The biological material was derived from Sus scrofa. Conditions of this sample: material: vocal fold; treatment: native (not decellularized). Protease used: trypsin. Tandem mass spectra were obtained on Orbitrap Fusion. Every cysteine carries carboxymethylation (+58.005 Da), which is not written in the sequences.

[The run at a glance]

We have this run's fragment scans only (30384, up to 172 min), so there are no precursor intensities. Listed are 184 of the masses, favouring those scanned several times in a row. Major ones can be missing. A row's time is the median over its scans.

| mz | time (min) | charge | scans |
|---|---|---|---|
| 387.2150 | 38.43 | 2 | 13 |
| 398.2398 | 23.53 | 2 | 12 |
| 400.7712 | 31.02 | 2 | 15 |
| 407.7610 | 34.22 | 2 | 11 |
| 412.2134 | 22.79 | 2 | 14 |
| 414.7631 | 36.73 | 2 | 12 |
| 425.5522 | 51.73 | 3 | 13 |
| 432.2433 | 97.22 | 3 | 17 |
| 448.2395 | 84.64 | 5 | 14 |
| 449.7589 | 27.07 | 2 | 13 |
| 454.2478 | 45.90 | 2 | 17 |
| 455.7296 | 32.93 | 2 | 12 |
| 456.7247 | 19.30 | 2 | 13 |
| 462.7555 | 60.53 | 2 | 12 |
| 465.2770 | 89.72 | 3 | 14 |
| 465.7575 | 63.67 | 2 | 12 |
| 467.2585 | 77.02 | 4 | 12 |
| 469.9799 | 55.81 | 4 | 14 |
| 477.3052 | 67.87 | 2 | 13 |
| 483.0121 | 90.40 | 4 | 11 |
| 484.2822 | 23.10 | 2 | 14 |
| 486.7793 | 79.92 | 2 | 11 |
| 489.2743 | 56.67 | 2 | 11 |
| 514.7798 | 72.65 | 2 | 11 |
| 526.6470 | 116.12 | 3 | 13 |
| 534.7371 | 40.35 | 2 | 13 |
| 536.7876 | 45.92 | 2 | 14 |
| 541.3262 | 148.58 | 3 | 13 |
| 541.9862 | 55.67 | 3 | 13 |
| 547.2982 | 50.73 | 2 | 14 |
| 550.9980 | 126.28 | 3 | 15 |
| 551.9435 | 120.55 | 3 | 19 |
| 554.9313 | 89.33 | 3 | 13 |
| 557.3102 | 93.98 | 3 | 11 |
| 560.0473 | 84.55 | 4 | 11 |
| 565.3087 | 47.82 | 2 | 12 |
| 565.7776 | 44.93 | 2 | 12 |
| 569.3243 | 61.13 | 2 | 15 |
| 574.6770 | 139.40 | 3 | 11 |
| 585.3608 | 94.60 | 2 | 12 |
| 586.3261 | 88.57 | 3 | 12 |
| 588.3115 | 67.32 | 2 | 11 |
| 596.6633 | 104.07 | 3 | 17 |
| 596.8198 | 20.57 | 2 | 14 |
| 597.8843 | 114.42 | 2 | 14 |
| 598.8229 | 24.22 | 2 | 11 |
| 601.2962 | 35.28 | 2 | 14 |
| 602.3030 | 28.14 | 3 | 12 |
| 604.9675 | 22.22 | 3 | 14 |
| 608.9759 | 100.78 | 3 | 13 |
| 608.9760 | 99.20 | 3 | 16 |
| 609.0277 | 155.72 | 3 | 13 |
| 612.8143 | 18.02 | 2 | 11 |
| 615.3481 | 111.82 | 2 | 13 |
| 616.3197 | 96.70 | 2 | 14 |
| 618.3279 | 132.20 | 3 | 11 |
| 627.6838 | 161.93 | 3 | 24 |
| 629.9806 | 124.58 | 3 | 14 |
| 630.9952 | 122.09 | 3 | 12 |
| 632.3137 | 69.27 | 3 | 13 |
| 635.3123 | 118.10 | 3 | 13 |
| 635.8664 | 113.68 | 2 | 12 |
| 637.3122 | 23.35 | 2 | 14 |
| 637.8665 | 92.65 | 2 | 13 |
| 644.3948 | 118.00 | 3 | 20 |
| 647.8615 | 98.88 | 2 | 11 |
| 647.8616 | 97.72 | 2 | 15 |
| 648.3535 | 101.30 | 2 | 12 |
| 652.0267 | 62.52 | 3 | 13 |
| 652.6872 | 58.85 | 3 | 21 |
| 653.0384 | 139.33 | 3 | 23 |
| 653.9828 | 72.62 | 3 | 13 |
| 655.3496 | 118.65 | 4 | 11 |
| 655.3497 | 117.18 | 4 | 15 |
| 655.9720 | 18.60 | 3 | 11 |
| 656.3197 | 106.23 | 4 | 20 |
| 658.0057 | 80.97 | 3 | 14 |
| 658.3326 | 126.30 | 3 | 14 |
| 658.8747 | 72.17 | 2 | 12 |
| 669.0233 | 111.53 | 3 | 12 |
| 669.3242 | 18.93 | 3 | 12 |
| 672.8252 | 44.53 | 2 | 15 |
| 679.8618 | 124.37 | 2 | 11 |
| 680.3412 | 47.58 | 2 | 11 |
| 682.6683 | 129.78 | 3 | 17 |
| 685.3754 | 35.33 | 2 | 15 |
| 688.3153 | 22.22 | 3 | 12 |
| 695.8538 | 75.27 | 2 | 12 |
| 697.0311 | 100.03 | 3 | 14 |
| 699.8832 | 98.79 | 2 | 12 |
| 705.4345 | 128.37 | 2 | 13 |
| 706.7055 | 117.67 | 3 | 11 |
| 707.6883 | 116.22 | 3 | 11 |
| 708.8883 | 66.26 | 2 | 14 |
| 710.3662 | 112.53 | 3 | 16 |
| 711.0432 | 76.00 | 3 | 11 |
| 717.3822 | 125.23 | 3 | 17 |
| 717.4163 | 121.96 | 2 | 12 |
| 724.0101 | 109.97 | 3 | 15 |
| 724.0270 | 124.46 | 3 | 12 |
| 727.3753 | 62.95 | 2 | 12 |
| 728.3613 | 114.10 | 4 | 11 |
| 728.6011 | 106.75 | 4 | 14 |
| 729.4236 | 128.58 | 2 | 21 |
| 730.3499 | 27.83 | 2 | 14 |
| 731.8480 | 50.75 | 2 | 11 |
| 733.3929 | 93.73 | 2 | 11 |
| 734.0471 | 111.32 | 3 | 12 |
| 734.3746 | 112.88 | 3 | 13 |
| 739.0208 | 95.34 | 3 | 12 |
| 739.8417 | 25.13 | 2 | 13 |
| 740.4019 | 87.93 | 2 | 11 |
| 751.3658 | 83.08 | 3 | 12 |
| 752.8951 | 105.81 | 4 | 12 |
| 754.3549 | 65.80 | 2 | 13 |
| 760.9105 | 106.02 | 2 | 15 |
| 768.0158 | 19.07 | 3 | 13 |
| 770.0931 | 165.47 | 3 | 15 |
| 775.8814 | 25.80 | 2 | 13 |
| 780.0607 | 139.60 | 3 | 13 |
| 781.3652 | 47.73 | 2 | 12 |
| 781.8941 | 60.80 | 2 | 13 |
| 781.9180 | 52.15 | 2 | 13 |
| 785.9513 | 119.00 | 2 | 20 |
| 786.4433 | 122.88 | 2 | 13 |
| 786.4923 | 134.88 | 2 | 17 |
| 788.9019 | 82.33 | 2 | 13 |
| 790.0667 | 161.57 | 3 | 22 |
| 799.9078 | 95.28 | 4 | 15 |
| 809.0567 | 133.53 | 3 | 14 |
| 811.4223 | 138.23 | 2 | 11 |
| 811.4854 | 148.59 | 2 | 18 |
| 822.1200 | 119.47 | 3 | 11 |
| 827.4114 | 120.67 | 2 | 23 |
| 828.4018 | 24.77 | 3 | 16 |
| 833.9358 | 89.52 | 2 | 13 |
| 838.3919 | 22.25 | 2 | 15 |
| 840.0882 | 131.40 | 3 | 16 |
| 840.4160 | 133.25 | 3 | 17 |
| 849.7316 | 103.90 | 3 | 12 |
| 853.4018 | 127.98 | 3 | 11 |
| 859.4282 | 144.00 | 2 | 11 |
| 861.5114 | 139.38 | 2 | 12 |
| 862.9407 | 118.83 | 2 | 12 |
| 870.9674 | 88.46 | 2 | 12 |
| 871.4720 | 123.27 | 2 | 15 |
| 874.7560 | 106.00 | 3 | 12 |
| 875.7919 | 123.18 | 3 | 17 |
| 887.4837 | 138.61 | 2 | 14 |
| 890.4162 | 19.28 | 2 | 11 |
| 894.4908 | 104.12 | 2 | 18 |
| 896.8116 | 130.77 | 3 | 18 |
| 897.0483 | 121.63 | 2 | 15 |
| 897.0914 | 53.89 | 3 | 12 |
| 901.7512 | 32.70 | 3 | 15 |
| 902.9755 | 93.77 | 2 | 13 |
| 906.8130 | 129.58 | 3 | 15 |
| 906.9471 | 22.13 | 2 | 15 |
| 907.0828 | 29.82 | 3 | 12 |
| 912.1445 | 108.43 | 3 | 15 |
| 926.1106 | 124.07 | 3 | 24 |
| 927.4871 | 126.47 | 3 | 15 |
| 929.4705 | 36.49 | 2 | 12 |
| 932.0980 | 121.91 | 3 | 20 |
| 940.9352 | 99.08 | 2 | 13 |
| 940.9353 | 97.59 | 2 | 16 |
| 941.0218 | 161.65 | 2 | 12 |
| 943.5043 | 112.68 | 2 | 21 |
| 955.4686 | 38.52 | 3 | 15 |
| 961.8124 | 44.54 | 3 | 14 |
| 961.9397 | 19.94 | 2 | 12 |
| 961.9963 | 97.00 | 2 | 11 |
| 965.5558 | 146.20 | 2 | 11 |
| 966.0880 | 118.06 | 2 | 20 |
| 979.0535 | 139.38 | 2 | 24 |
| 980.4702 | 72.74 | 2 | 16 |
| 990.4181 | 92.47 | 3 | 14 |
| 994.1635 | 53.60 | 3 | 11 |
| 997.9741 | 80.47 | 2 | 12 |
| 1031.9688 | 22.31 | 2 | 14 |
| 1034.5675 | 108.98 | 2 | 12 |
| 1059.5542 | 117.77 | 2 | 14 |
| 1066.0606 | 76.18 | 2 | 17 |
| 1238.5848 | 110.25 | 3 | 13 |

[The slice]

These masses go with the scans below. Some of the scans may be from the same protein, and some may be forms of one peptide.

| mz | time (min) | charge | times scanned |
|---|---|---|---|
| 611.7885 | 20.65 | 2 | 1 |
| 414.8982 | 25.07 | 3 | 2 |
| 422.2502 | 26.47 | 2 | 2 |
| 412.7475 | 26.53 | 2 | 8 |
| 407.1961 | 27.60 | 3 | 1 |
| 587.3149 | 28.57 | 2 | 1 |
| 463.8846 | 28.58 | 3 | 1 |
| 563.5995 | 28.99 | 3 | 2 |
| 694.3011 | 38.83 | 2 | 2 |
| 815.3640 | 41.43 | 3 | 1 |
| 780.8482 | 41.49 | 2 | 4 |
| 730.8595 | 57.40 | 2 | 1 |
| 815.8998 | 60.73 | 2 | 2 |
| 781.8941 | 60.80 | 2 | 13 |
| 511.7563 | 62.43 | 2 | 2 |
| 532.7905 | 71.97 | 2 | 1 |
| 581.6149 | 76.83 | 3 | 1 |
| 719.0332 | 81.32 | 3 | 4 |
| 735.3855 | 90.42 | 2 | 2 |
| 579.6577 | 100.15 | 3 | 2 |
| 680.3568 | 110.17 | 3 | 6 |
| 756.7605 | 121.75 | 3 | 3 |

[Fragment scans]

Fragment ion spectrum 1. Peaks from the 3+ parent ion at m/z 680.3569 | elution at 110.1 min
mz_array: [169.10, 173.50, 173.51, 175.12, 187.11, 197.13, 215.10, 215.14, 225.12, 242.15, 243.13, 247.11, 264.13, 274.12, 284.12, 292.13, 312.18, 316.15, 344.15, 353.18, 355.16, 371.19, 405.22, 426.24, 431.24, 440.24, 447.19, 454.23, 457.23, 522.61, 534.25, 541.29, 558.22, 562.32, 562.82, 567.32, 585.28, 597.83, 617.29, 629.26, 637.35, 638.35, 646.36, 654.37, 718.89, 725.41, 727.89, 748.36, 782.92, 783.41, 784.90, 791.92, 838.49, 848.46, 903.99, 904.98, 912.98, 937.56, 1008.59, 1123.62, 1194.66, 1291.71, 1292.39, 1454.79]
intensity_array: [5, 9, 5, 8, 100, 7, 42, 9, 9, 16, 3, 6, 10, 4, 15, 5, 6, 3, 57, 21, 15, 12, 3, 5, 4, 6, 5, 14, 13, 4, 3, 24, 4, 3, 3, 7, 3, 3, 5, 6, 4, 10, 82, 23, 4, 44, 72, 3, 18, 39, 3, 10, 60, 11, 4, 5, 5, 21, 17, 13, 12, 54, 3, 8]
Ions assigned: 175.12 = y1 +R | 312.18 = y2 +H | 440.24 = y3 +Q | 541.29 = y4 +T | 654.37 = y5 +L | 725.41 = y6 +A | 838.49 = y7 +L | 937.56 = y8 +V | 1008.59 = y9 +A | 1123.62 = y10 +D | 562.32 = y10++ | 1194.66 = y11 +A | 597.83 = y11++ | 1291.71 = y12 +P | 646.36 = y12++ | 1454.79 = y13 +Y | 727.89 = y13++ | 791.92 = y14++ +Q | 848.46 = y15++ +L | 912.98 = y16++ +E | 215.10 = b2 +DV | 344.15 = b3 +E | 457.23 = b4 +L | 585.28 = b5 +Q | 748.36 = b6 +Y | 637.35 = y12-H2O++ | 718.89 = y13-H2O++ | 782.92 = y14-H2O++ | 783.41 = y14-NH3++ | 187.11 = a2 | 316.15 = a3 | 169.10 = int PA | 197.13 = int LT-H2O | 215.14 = int LT | 225.12 = int EL-H2O | 242.15 = int LQ | 243.13 = int EL | 264.13 = int QY-CO | 284.12 = int PAD | 292.13 = int QY | 353.18 = int ELQ-H2O | 355.16 = int PADA | 371.19 = int ELQ | 405.22 = int LQY | 447.19 = int YPAD | 454.23 = int PADAV | 534.25 = int ELQY | 567.32 = int PADAVL | 562.82 = y10++ 13C
Proposed peptide: DVELQYPADAVLALTQHR [99%]

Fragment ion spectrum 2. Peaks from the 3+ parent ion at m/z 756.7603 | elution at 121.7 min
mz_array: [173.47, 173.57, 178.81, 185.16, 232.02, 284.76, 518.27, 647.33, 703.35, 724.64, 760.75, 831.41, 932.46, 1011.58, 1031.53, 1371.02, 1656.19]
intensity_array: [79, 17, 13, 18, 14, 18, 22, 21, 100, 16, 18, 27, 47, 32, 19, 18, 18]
Ions assigned: 518.27 = y5 | 703.35 = y8 +GGA | 831.41 = y9 +Q | 932.46 = y10 +T | 1031.53 = y11 +V | 1011.58 = b10 | 185.16 = a2
Proposed peptide: VLSALQTIQGLLVTQGGAGSQAR [90%]

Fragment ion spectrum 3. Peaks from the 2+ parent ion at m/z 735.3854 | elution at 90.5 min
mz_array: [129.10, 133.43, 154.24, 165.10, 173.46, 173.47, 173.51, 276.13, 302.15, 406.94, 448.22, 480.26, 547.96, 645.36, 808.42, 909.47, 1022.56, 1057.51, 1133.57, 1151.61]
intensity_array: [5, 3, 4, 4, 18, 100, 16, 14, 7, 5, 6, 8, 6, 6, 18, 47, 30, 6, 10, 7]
Ions assigned: 645.36 = y5 | 808.42 = y6 +Y | 909.47 = y7 +T | 1022.56 = y8 +L | 448.22 = b4 | 1133.57 = y9-NH3 | 302.15 = b3-H2O
Proposed peptide: ATFQLTYEEVLR [90%]

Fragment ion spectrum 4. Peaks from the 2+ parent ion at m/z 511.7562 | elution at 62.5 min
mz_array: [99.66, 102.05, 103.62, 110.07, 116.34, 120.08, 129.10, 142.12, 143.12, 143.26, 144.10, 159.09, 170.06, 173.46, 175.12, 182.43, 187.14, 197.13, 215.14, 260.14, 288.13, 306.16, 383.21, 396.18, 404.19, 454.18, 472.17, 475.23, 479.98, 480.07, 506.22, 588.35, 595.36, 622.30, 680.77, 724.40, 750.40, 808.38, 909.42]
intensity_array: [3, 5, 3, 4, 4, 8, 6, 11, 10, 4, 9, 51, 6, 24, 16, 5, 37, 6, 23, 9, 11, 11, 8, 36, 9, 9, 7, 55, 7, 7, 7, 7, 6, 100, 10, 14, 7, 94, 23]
Ions assigned: 175.12 = y1 +R | 404.19 = y3 +ND | 475.23 = y4 +A | 622.30 = y5 +F | 808.38 = y6 +W | 909.42 = y7 +T | 215.14 = b2 +IT | 396.18 = y6-NH3++ | 197.13 = b2-H2O | 383.21 = b3-H2O | 187.14 = a2 | 260.14 = int TW-CO | 288.13 = int TW | 120.08 = imm F | 159.09 = imm W
Proposed peptide: ITWFANDR [99%]

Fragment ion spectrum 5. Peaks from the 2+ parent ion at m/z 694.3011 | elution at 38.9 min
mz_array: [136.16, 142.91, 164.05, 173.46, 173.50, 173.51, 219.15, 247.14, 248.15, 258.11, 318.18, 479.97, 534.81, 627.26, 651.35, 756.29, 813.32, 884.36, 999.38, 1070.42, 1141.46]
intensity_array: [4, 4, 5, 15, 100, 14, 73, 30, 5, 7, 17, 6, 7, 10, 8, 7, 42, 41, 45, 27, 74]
Ions assigned: 627.26 = y4 | 756.29 = y5 +E | 813.32 = y6 +G | 884.36 = y7 +A | 999.38 = y8 +D | 1070.42 = y9 +A | 1141.46 = y10 +A | 247.14 = b2 +FV | 318.18 = b3 +A | 219.15 = a2 | 258.11 = int AAD
Proposed peptide: FVAADAGEYQCR [99%]

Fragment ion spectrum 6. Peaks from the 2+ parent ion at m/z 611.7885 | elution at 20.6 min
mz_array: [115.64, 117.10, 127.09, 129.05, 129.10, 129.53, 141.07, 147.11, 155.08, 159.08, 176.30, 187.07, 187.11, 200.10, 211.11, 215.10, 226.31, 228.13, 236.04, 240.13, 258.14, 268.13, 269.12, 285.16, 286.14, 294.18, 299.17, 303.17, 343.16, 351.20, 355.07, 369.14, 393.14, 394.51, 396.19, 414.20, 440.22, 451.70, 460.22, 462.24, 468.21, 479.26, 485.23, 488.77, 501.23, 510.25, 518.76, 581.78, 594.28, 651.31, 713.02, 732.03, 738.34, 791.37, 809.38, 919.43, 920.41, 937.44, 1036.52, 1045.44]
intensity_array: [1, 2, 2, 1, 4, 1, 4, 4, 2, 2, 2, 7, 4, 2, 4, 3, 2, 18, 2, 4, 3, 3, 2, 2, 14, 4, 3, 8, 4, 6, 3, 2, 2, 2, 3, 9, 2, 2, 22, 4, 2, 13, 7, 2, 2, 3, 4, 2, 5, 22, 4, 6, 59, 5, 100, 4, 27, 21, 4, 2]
Ions assigned: 147.11 = y1 +K | 294.18 = y2 +F | 351.20 = y3 +G | 479.26 = y4 +Q | 594.28 = y5 +D | 651.31 = y6 +G | 738.34 = y7 +S | 809.38 = y8 +A | 937.44 = y9 +Q | 1036.52 = y10 +V | 518.76 = y10++ | 187.07 = b2 +AD | 286.14 = b3 +V | 414.20 = b4 +Q | 485.23 = b5 +A | 129.10 = y1-H2O | 462.24 = y4-NH3 | 791.37 = y8-H2O | 919.43 = y9-H2O | 920.41 = y9-NH3 | 460.22 = y9-H2O++ | 510.25 = y10-NH3++ | 268.13 = b3-H2O | 396.19 = b4-H2O | 468.21 = b5-NH3 | 159.08 = a2 | 258.14 = a3 | 187.11 = int DV-CO | 200.10 = int QA | 215.10 = int DV | 228.13 = int VQ | 299.17 = int VQA | 343.16 = int DVQ
Proposed peptide: ADVQASGDQGFK [99%]

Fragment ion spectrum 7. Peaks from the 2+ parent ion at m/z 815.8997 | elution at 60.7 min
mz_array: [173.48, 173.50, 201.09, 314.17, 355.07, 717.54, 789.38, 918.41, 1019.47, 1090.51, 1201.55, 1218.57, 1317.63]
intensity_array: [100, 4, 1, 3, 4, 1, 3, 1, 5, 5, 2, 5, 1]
Ions assigned: 789.38 = y7 | 918.41 = y8 +E | 1019.47 = y9 +T | 1090.51 = y10 +A | 1218.57 = y11 +Q | 1317.63 = y12 +V | 201.09 = b2 +EA | 314.17 = b3 +L | 1201.55 = y11-NH3
Proposed peptide: EALVQATEGLEAEDR [99%]

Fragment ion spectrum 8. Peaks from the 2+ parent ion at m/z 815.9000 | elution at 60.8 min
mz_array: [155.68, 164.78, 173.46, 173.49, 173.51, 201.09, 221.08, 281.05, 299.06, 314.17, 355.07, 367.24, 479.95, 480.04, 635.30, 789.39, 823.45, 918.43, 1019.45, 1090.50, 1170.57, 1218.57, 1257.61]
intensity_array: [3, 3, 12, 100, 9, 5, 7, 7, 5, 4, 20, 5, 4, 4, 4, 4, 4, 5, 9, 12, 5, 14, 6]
Same precursor as scan 7 and at about the same time. Shared peaks include that scan's b2, b3, y7, y8, y9, y10 and y11.
Ions assigned: 789.39 = y7 | 918.43 = y8 +E | 1019.45 = y9 +T | 1090.50 = y10 +A | 1218.57 = y11 +Q | 201.09 = b2 +EA | 314.17 = b3 +L
Proposed peptide: EALVQATEGLEAEDR [90%]

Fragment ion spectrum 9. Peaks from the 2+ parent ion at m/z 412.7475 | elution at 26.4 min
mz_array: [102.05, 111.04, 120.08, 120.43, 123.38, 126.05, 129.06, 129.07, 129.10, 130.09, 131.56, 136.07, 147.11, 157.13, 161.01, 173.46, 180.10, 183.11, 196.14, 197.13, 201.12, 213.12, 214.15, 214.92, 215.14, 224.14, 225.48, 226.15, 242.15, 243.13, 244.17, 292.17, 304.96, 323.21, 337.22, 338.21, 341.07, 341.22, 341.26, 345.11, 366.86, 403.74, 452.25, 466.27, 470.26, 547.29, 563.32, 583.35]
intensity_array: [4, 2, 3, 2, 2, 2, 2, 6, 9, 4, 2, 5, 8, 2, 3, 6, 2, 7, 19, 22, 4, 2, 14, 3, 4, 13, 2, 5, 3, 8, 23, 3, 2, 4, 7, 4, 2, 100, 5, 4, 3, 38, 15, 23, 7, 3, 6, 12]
Ions assigned: 147.11 = y1 +K | 244.17 = y2 +P | 341.22 = y3 +P | 470.26 = y4 +E | 583.35 = y5 +I | 292.17 = y5++ | 242.15 = b2 +QI | 129.10 = y1-H2O | 130.09 = y1-NH3 | 226.15 = y2-H2O | 323.21 = y3-H2O | 452.25 = y4-H2O | 224.14 = b2-H2O | 337.22 = b3-H2O | 338.21 = b3-NH3 | 466.27 = b4-H2O | 563.32 = b5-H2O | 214.15 = a2 | 403.74 = prec-H2O++ | 215.14 = int IE-CO | 243.13 = int IE | 102.05 = imm E
Proposed peptide: QIIEPPK [99%]

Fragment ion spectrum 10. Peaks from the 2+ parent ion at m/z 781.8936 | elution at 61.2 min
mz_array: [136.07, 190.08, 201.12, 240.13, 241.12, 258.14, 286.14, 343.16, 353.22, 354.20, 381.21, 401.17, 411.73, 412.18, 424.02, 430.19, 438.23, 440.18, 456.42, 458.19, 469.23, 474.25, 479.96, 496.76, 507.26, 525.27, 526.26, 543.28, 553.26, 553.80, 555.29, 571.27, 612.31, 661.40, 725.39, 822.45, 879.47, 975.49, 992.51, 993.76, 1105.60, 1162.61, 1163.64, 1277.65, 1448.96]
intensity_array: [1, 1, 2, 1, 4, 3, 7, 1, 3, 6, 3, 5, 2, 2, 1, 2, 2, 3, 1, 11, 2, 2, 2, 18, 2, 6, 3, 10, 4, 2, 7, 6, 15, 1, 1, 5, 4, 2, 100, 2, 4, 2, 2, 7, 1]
Ions assigned: no ion series assigned
Proposed peptide: none found

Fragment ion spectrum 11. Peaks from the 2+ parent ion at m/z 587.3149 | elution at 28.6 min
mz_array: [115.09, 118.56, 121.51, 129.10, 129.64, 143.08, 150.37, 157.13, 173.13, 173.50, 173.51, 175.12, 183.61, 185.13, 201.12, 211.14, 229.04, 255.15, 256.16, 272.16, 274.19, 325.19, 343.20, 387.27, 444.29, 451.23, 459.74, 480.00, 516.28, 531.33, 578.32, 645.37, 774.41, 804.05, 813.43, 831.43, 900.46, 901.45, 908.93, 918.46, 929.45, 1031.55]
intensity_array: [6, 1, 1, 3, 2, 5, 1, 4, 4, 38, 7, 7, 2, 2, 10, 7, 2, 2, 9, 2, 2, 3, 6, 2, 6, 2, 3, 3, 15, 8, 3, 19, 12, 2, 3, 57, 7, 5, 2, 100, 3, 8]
Ions assigned: 175.12 = y1 +R | 274.19 = y2 +V | 387.27 = y3 +L | 444.29 = y4 +G | 531.33 = y5 +S | 645.37 = y6 +N | 774.41 = y7 +E | 831.43 = y8 +G | 918.46 = y9 +S | 459.74 = y9++ | 1031.55 = y10 +I | 516.28 = y10++ | 143.08 = b2 +AA | 256.16 = b3 +I | 343.20 = b4 +S | 813.43 = y8-H2O | 325.19 = b4-H2O | 115.09 = a2 | 157.13 = int AI-CO | 173.13 = int IS-CO | 185.13 = int AI | 201.12 = int IS
Proposed peptide: AAISGENSGLVR [99%]

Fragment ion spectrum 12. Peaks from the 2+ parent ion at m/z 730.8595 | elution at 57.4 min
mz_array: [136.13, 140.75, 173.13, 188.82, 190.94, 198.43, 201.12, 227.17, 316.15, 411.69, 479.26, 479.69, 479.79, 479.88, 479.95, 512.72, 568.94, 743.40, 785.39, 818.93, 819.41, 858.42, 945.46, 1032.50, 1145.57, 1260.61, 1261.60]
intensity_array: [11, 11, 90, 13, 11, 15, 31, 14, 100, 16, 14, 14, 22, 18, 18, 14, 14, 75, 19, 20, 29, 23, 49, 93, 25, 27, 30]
Ions assigned: 743.40 = y7 | 858.42 = y8 +D | 945.46 = y9 +S | 1032.50 = y10 +S | 1145.57 = y11 +L | 1260.61 = y12 +D | 201.12 = b2 +SL | 316.15 = b3 +D | 173.13 = a2
Proposed peptide: SLDLSSDPDLAAEK [90%]

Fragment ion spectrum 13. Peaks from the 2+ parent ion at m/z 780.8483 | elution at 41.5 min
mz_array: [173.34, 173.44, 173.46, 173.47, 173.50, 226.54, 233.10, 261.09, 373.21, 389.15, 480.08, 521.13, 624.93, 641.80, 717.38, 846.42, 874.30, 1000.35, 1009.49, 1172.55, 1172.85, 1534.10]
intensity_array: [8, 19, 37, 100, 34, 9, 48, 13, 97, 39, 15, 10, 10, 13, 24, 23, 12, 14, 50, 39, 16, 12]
Ions assigned: 373.21 = y3 +PEK | 717.38 = y7 | 846.42 = y8 +E | 1009.49 = y9 +Y | 1172.55 = y10 +Y | 261.09 = b2 +CV | 389.15 = b3 +Q | 641.80 = y11-H2O++ | 233.10 = a2
Proposed peptide: CVQYYEGSTVPEK [99%]

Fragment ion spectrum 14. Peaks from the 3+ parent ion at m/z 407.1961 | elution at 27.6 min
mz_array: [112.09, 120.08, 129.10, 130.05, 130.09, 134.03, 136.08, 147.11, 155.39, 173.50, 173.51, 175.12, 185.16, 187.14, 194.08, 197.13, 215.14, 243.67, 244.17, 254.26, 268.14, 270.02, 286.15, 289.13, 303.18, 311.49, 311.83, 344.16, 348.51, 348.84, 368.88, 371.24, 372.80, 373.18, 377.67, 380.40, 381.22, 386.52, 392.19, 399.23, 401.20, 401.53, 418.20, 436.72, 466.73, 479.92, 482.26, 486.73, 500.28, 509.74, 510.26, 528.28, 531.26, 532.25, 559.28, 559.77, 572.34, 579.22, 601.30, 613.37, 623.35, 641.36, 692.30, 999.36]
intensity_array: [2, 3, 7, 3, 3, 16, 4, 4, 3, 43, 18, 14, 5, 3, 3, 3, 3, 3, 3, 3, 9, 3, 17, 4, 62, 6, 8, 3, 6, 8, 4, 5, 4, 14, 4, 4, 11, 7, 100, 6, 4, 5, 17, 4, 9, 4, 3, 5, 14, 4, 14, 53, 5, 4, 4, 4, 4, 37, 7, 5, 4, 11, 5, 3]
Ions assigned: 175.12 = y1 +R | 303.18 = y2 +Q | 418.20 = y3 +D | 579.22 = y4 +C | 692.30 = y5 +L | 286.15 = b2 +ER | 399.23 = b3 +L | 528.28 = b4 +E | 641.36 = b5 +L | 268.14 = b2-H2O | 381.22 = b3-H2O | 510.26 = b4-H2O | 623.35 = b5-H2O | 371.24 = a3 | 500.28 = a4 | 613.37 = a5 | 401.20 = prec-H2O+++ | 112.09 = imm R-NH3 | 401.53 = prec-H2O+++ 13C
Proposed peptide: ERLELCDQR [99%]

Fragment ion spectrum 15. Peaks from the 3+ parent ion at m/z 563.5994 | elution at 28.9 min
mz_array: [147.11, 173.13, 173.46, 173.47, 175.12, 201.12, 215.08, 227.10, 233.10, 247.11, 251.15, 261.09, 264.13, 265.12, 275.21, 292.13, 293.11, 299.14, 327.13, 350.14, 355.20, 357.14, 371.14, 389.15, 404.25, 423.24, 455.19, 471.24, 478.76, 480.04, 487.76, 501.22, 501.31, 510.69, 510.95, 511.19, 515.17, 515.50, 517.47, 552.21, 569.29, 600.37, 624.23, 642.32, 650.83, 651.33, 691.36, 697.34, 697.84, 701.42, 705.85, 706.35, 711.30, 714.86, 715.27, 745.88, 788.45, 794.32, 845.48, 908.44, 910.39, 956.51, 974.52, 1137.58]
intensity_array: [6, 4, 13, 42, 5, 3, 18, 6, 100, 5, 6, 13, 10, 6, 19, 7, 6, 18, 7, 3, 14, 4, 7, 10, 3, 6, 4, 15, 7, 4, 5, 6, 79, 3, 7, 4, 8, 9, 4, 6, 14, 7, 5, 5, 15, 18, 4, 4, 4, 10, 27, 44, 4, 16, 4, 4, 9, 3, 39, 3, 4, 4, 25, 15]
Against scan 13, the neutral mass is about 128.09 Da heavier. The peaks in common include that scan's b2 and b3. Shifted by that mass: that scan's y3 to 501.31 (y4 here), y7 to 845.48 (y8 here), y8 to 974.52 (y9 here), y9 to 1137.58 (y10 here).
Ions assigned: 147.11 = y1 +K | 275.21 = y2 +K | 404.25 = y3 +E | 501.31 = y4 +P | 251.15 = y4++ | 600.37 = y5 +V | 701.42 = y6 +T | 788.45 = y7 +S | 845.48 = y8 +G | 423.24 = y8++ | 974.52 = y9 +E | 487.76 = y9++ | 1137.58 = y10 +Y | 569.29 = y10++ | 650.83 = y11++ +Y | 714.86 = y12++ +Q | 261.09 = b2 +CV | 389.15 = b3 +Q | 552.21 = b4 +Y | 715.27 = b5 +Y | 956.51 = y9-H2O | 478.76 = y9-H2O++ | 642.32 = y11-NH3++ | 705.85 = y12-H2O++ | 706.35 = y12-NH3++ | 371.14 = b3-H2O | 233.10 = a2 | 173.13 = int TV-CO | 201.12 = int TV | 227.10 = int PE | 264.13 = int QY-CO | 265.12 = int YE-CO | 292.13 = int QY | 293.11 = int YE | 299.14 = int YY-CO | 327.13 = int YY | 350.14 = int YEG | 355.20 = int PEK | 455.19 = int QYY | 651.33 = y11++ 13C
Proposed peptide: CVQYYEGSTVPEKK [99%]

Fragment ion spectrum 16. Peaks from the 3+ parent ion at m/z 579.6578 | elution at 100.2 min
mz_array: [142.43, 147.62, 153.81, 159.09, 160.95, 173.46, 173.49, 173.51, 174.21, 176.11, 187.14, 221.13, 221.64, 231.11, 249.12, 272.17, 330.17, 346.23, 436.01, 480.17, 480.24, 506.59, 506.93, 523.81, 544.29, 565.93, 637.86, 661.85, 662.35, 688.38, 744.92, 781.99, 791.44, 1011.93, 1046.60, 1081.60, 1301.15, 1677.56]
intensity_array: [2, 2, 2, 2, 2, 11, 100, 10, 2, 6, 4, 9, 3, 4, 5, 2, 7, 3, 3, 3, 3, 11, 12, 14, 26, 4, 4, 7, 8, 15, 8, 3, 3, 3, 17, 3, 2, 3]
Ions assigned: 1046.60 = y9 | 523.81 = y9++ | 637.86 = y11++ +DL | 688.38 = y12++ +T | 744.92 = y13++ +I | 249.12 = b2 +FT | 231.11 = b2-H2O | 221.13 = a2 | 330.17 = int ITD
Proposed peptide: FTITDLPTDAKIFVR [90%]

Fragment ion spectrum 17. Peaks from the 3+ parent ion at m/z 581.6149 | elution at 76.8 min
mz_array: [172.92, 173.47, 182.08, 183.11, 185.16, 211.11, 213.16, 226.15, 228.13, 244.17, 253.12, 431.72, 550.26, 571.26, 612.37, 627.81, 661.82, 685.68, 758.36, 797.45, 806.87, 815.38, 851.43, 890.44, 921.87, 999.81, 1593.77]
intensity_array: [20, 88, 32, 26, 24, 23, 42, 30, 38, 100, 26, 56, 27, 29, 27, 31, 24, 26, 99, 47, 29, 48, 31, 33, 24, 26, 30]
Ions assigned: 244.17 = y2 +PK | 758.36 = y12++ | 815.38 = y13++ +N | 228.13 = b2 +LN | 226.15 = y2-H2O | 211.11 = b2-NH3
Proposed peptide: LNFDLCKETTFEPK [90%]

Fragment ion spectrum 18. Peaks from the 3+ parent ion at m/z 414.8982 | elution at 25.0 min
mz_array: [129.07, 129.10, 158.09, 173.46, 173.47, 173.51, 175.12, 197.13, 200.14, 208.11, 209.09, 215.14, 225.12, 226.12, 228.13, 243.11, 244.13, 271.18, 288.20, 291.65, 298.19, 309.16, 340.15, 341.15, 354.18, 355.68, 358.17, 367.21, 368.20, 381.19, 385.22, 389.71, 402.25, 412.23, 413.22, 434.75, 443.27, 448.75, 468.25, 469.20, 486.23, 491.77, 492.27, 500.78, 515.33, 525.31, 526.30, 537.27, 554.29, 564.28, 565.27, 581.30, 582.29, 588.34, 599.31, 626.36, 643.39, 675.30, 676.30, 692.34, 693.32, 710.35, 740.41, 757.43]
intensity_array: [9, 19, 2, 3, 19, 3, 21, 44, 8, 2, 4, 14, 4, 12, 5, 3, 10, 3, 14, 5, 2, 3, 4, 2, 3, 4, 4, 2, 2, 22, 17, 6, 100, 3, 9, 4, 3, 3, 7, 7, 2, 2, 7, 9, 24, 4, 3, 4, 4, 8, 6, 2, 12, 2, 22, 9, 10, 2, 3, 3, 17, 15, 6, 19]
Ions assigned: 175.12 = y1 +R | 288.20 = y2 +I | 402.25 = y3 +N | 515.33 = y4 +I | 643.39 = y5 +Q | 757.43 = y6 +N | 443.27 = y7++ +K | 500.78 = y8++ +D | 158.09 = y1-NH3 | 271.18 = y2-NH3 | 385.22 = y3-NH3 | 626.36 = y5-NH3 | 740.41 = y6-NH3 | 434.75 = y7-NH3++ | 491.77 = y8-H2O++ | 492.27 = y8-NH3++ | 225.12 = b2-H2O | 340.15 = b3-H2O | 468.25 = b4-H2O | 582.29 = b5-H2O | 291.65 = b5-H2O++ | 710.35 = b6-H2O | 355.68 = b6-H2O++ | 215.14 = a2 | 200.14 = int IN-CO | 228.13 = int IN | 243.11 = int NQ | 244.13 = int DK | 358.17 = int DKN | 486.23 = int DKNQ
Proposed peptide: EIDKNQINIR [99%]

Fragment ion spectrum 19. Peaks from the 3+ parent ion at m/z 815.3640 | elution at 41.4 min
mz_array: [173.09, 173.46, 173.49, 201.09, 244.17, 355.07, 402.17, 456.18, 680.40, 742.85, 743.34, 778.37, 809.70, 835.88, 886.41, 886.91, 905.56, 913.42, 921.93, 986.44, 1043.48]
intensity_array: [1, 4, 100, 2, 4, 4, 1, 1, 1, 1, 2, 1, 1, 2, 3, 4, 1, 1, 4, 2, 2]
Ions assigned: 244.17 = y2 +PK | 680.40 = y6 | 905.56 = y8 +PK | 742.85 = y13++ | 778.37 = y14++ +A | 835.88 = y15++ +D | 886.41 = y16++ +T | 921.93 = y17++ +A | 986.44 = y18++ +E | 1043.48 = y19++ +N | 201.09 = b2 +AE | 913.42 = y17-NH3++ | 456.18 = b5-NH3 | 173.09 = a2 | 809.70 = prec-NH3+++ | 402.17 = int ETGN | 743.34 = y13++ 13C | 886.91 = y16++ 13C
Proposed peptide: AETGNEATDATDDSCPKPPEIPK [99%]

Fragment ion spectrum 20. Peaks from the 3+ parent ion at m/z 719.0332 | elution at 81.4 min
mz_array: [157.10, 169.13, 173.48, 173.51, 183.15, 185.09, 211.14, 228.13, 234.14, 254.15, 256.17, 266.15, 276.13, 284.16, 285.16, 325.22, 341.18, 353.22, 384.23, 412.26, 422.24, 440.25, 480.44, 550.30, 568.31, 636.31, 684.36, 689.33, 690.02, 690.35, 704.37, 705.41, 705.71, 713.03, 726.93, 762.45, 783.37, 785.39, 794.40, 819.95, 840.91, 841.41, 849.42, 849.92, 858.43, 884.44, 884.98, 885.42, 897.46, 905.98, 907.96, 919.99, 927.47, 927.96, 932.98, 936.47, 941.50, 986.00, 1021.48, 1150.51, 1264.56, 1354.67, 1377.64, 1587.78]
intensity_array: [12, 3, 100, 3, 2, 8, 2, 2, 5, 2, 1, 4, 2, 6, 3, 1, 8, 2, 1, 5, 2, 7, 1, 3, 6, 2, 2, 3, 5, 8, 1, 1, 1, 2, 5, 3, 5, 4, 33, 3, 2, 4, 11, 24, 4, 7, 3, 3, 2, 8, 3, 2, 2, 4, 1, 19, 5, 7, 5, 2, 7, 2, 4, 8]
Ions assigned: 234.14 = y2 +SK | 636.31 = y6 | 783.37 = y7 +F | 1021.48 = y9 +HT | 1150.51 = y10 +E | 1264.56 = y11 +N | 1377.64 = y12 +L | 689.33 = y12++ | 1587.78 = y14 +PI | 794.40 = y14++ | 858.43 = y15++ +Q | 907.96 = y16++ +V | 936.47 = y17++ +G | 986.00 = y18++ +V | 690.02 = y19+++ +P | 185.09 = b2 +SP | 284.16 = b3 +V | 341.18 = b4 +G | 440.25 = b5 +V | 568.31 = b6 +Q | 840.91 = b15++ | 785.39 = y14-H2O++ | 849.42 = y15-H2O++ | 849.92 = y15-NH3++ | 927.47 = y17-H2O++ | 927.96 = y17-NH3++ | 266.15 = b3-H2O | 422.24 = b5-H2O | 550.30 = b6-H2O | 157.10 = a2 | 256.17 = a3 | 412.26 = a5 | 713.03 = prec-H2O+++ | 183.15 = int PI-CO | 211.14 = int PI | 228.13 = int VQ | 254.15 = int PVG | 285.16 = int GVQ | 353.22 = int PVGV | 384.23 = int VGVQ | 690.35 = y19+++ 13C | 841.41 = b15++ 13C
Proposed peptide: SPVGVQPILNEHTFCAGLSK [99%]

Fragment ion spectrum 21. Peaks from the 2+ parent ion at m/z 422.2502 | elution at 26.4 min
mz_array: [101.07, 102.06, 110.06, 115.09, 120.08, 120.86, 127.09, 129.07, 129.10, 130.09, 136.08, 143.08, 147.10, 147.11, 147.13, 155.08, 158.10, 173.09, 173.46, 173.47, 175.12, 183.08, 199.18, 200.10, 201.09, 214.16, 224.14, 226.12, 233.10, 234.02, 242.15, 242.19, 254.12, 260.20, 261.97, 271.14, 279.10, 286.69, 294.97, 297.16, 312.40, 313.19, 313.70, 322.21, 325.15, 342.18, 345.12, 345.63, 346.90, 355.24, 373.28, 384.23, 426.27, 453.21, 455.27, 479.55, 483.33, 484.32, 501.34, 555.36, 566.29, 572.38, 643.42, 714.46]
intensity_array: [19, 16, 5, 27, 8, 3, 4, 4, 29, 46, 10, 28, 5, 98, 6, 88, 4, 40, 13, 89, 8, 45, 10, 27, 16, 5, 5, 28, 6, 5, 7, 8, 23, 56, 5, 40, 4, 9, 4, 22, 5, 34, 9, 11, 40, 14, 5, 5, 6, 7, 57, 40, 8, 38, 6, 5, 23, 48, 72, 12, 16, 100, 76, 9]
Ions assigned: 147.11 = y1 +K | 260.20 = y2 +I | 373.28 = y3 +L | 501.34 = y4 +Q | 572.38 = y5 +A | 286.69 = y5++ | 643.42 = y6 +A | 322.21 = y6++ | 201.09 = b2 +EA | 129.10 = y1-H2O | 130.09 = y1-NH3 | 242.19 = y2-H2O | 483.33 = y4-H2O | 484.32 = y4-NH3 | 555.36 = y5-NH3 | 313.70 = y6-NH3++ | 183.08 = b2-H2O | 254.12 = b3-H2O | 325.15 = b4-H2O | 453.21 = b5-H2O | 566.29 = b6-H2O | 102.06 = a1 | 173.09 = a2 | 115.09 = int AA-CO | 143.08 = int AA | 200.10 = int AQ | 214.16 = int QL-CO | 242.15 = int QL | 271.14 = int AAQ | 313.19 = int AQL | 342.18 = int AAAQ | 355.24 = int QLI | 384.23 = int AAQL | 426.27 = int AQLI | 101.07 = imm Q
Proposed peptide: EAAAQLIK [99%]

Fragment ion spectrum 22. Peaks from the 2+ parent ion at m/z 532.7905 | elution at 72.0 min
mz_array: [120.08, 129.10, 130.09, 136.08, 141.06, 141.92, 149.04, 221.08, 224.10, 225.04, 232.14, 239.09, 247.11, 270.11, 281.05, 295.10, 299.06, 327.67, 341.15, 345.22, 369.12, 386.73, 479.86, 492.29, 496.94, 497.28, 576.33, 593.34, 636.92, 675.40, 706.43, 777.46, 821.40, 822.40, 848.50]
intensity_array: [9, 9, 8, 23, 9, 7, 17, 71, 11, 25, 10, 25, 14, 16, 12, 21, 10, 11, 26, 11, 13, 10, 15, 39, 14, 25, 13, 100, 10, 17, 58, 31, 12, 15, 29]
Ions assigned: 232.14 = y2 +GR | 345.22 = y3 +L | 492.29 = y4 +F | 593.34 = y5 +T | 706.43 = y6 +L | 777.46 = y7 +A | 848.50 = y8 +A | 270.11 = b3-H2O | 341.15 = b4-H2O | 120.08 = imm F
Proposed peptide: ESAALTFLGR [99%]

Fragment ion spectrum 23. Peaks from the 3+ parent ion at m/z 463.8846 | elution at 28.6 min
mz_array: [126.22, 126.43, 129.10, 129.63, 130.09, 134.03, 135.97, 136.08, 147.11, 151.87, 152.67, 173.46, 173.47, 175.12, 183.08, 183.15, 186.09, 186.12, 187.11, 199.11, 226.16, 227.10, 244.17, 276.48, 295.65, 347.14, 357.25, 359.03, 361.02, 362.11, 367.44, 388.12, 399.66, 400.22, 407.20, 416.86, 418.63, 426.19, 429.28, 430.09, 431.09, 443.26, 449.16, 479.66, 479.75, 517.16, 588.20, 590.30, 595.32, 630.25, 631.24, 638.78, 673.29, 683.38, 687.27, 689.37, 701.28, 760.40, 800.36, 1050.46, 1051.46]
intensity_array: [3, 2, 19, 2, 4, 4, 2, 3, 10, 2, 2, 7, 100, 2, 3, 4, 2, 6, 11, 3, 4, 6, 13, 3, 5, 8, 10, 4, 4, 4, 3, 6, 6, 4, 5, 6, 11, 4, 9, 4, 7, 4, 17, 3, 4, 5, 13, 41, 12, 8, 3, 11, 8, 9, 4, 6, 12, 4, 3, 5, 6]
Ions assigned: 147.11 = y1 +K | 244.17 = y2 +P | 429.28 = y4 +GK | 590.30 = y5 +C | 295.65 = y5++ | 689.37 = y6 +V | 760.40 = y7 +A | 1050.46 = y9 +CE | 638.78 = y11++ +PE | 426.19 = y11+++ | 630.25 = b5 | 701.28 = b6 +A | 800.36 = b7 +V | 129.10 = y1-H2O | 130.09 = y1-NH3 | 226.16 = y2-H2O | 183.15 = a2 | 673.29 = a6 | 347.14 = int CGK | 388.12 = int PEC | 517.16 = int PECE | 588.20 = int PECEA | 687.27 = int PECEAV | 1051.46 = y9 13C
Proposed peptide: LPECEAVCGKPK [99%]

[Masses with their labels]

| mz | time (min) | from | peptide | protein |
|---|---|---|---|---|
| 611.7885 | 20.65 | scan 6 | ADVQASGDQGFK | ITIH1 |
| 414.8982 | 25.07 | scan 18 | EIDKNQINIR | MYBPC1 |
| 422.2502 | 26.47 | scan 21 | EAAAQLIK | ITIH1 |
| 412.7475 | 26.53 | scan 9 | QIIEPPK | MYBPC1 |
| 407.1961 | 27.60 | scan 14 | ERLELCDQR | UQCRH |
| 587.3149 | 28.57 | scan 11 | AAISGENSGLVR | ITIH1 |
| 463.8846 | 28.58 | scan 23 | LPECEAVCGKPK | HP |
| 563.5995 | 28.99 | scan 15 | CVQYYEGSTVPEKK | HP |
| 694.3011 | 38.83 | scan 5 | FVAADAGEYQCR | Ig-like domain-containing protein (A0A5G2QM05) |
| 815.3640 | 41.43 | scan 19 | AETGNEATDATDDSCPKPPEIPK | HP |
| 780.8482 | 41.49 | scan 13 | CVQYYEGSTVPEK | HP |
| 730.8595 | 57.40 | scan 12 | SLDLSSDPDLAAEK | Angiotensinogen (A0A8D0SIG4) |
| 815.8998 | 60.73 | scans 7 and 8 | EALVQATEGLEAEDR | Angiotensinogen (A0A8D0SIG4) |
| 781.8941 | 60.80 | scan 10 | unlabelled | - |
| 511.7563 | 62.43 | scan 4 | ITWFANDR | Ig-like domain-containing protein (A0A5G2QM05) |
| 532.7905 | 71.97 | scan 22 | ESAALTFLGR | Angiotensinogen (A0A8D0SIG4) |
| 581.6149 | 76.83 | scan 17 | LNFDLCKETTFEPK | MYBPC1 |
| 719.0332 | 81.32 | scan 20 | SPVGVQPILNEHTFCAGLSK | HP |
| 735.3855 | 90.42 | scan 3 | ATFQLTYEEVLR | ITIH1 |
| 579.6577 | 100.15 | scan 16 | FTITDLPTDAKIFVR | MYBPC1 |
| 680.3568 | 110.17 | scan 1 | DVELQYPADAVLALTQHR | ITIH1 |
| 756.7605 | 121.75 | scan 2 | VLSALQTIQGLLVTQGGAGSQAR | Angiotensinogen (A0A8D0SIG4) |

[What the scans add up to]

- Scans 1, 3, 6, 11 and 21: 5 peptides of Inter-alpha-trypsin inhibitor heavy chain H1 (ITIH1, Q29052). These scans cover residues 118-129, 150-161, 207-214, 474-491 and 517-528 of its 902 residues.
- Scans 2, 7, 8, 12 and 22: 4 peptides of Angiotensinogen (A0A8D0SIG4). These scans cover residues 77-91, 170-192, 227-240 and 458-467 of its 500 residues.
- Scans 4 and 5: 2 peptides of Ig-like domain-containing protein (A0A5G2QM05). These scans cover residues 290-297 and 414-425 of its 545 residues.
- Scans 9, 16, 17 and 18: 4 peptides of Myosin-binding protein C, slow-type (MYBPC1, A0A4X1T308). These scans cover residues 744-757, 870-884, 907-913 and 954-963 of its 1233 residues.
- Scans 13, 15, 19, 20 and 23: 5 peptides of Haptoglobin (HP, Q8SPS7). These scans cover residues 19-41, 83-94, 250-263 and 267-286 of its 347 residues.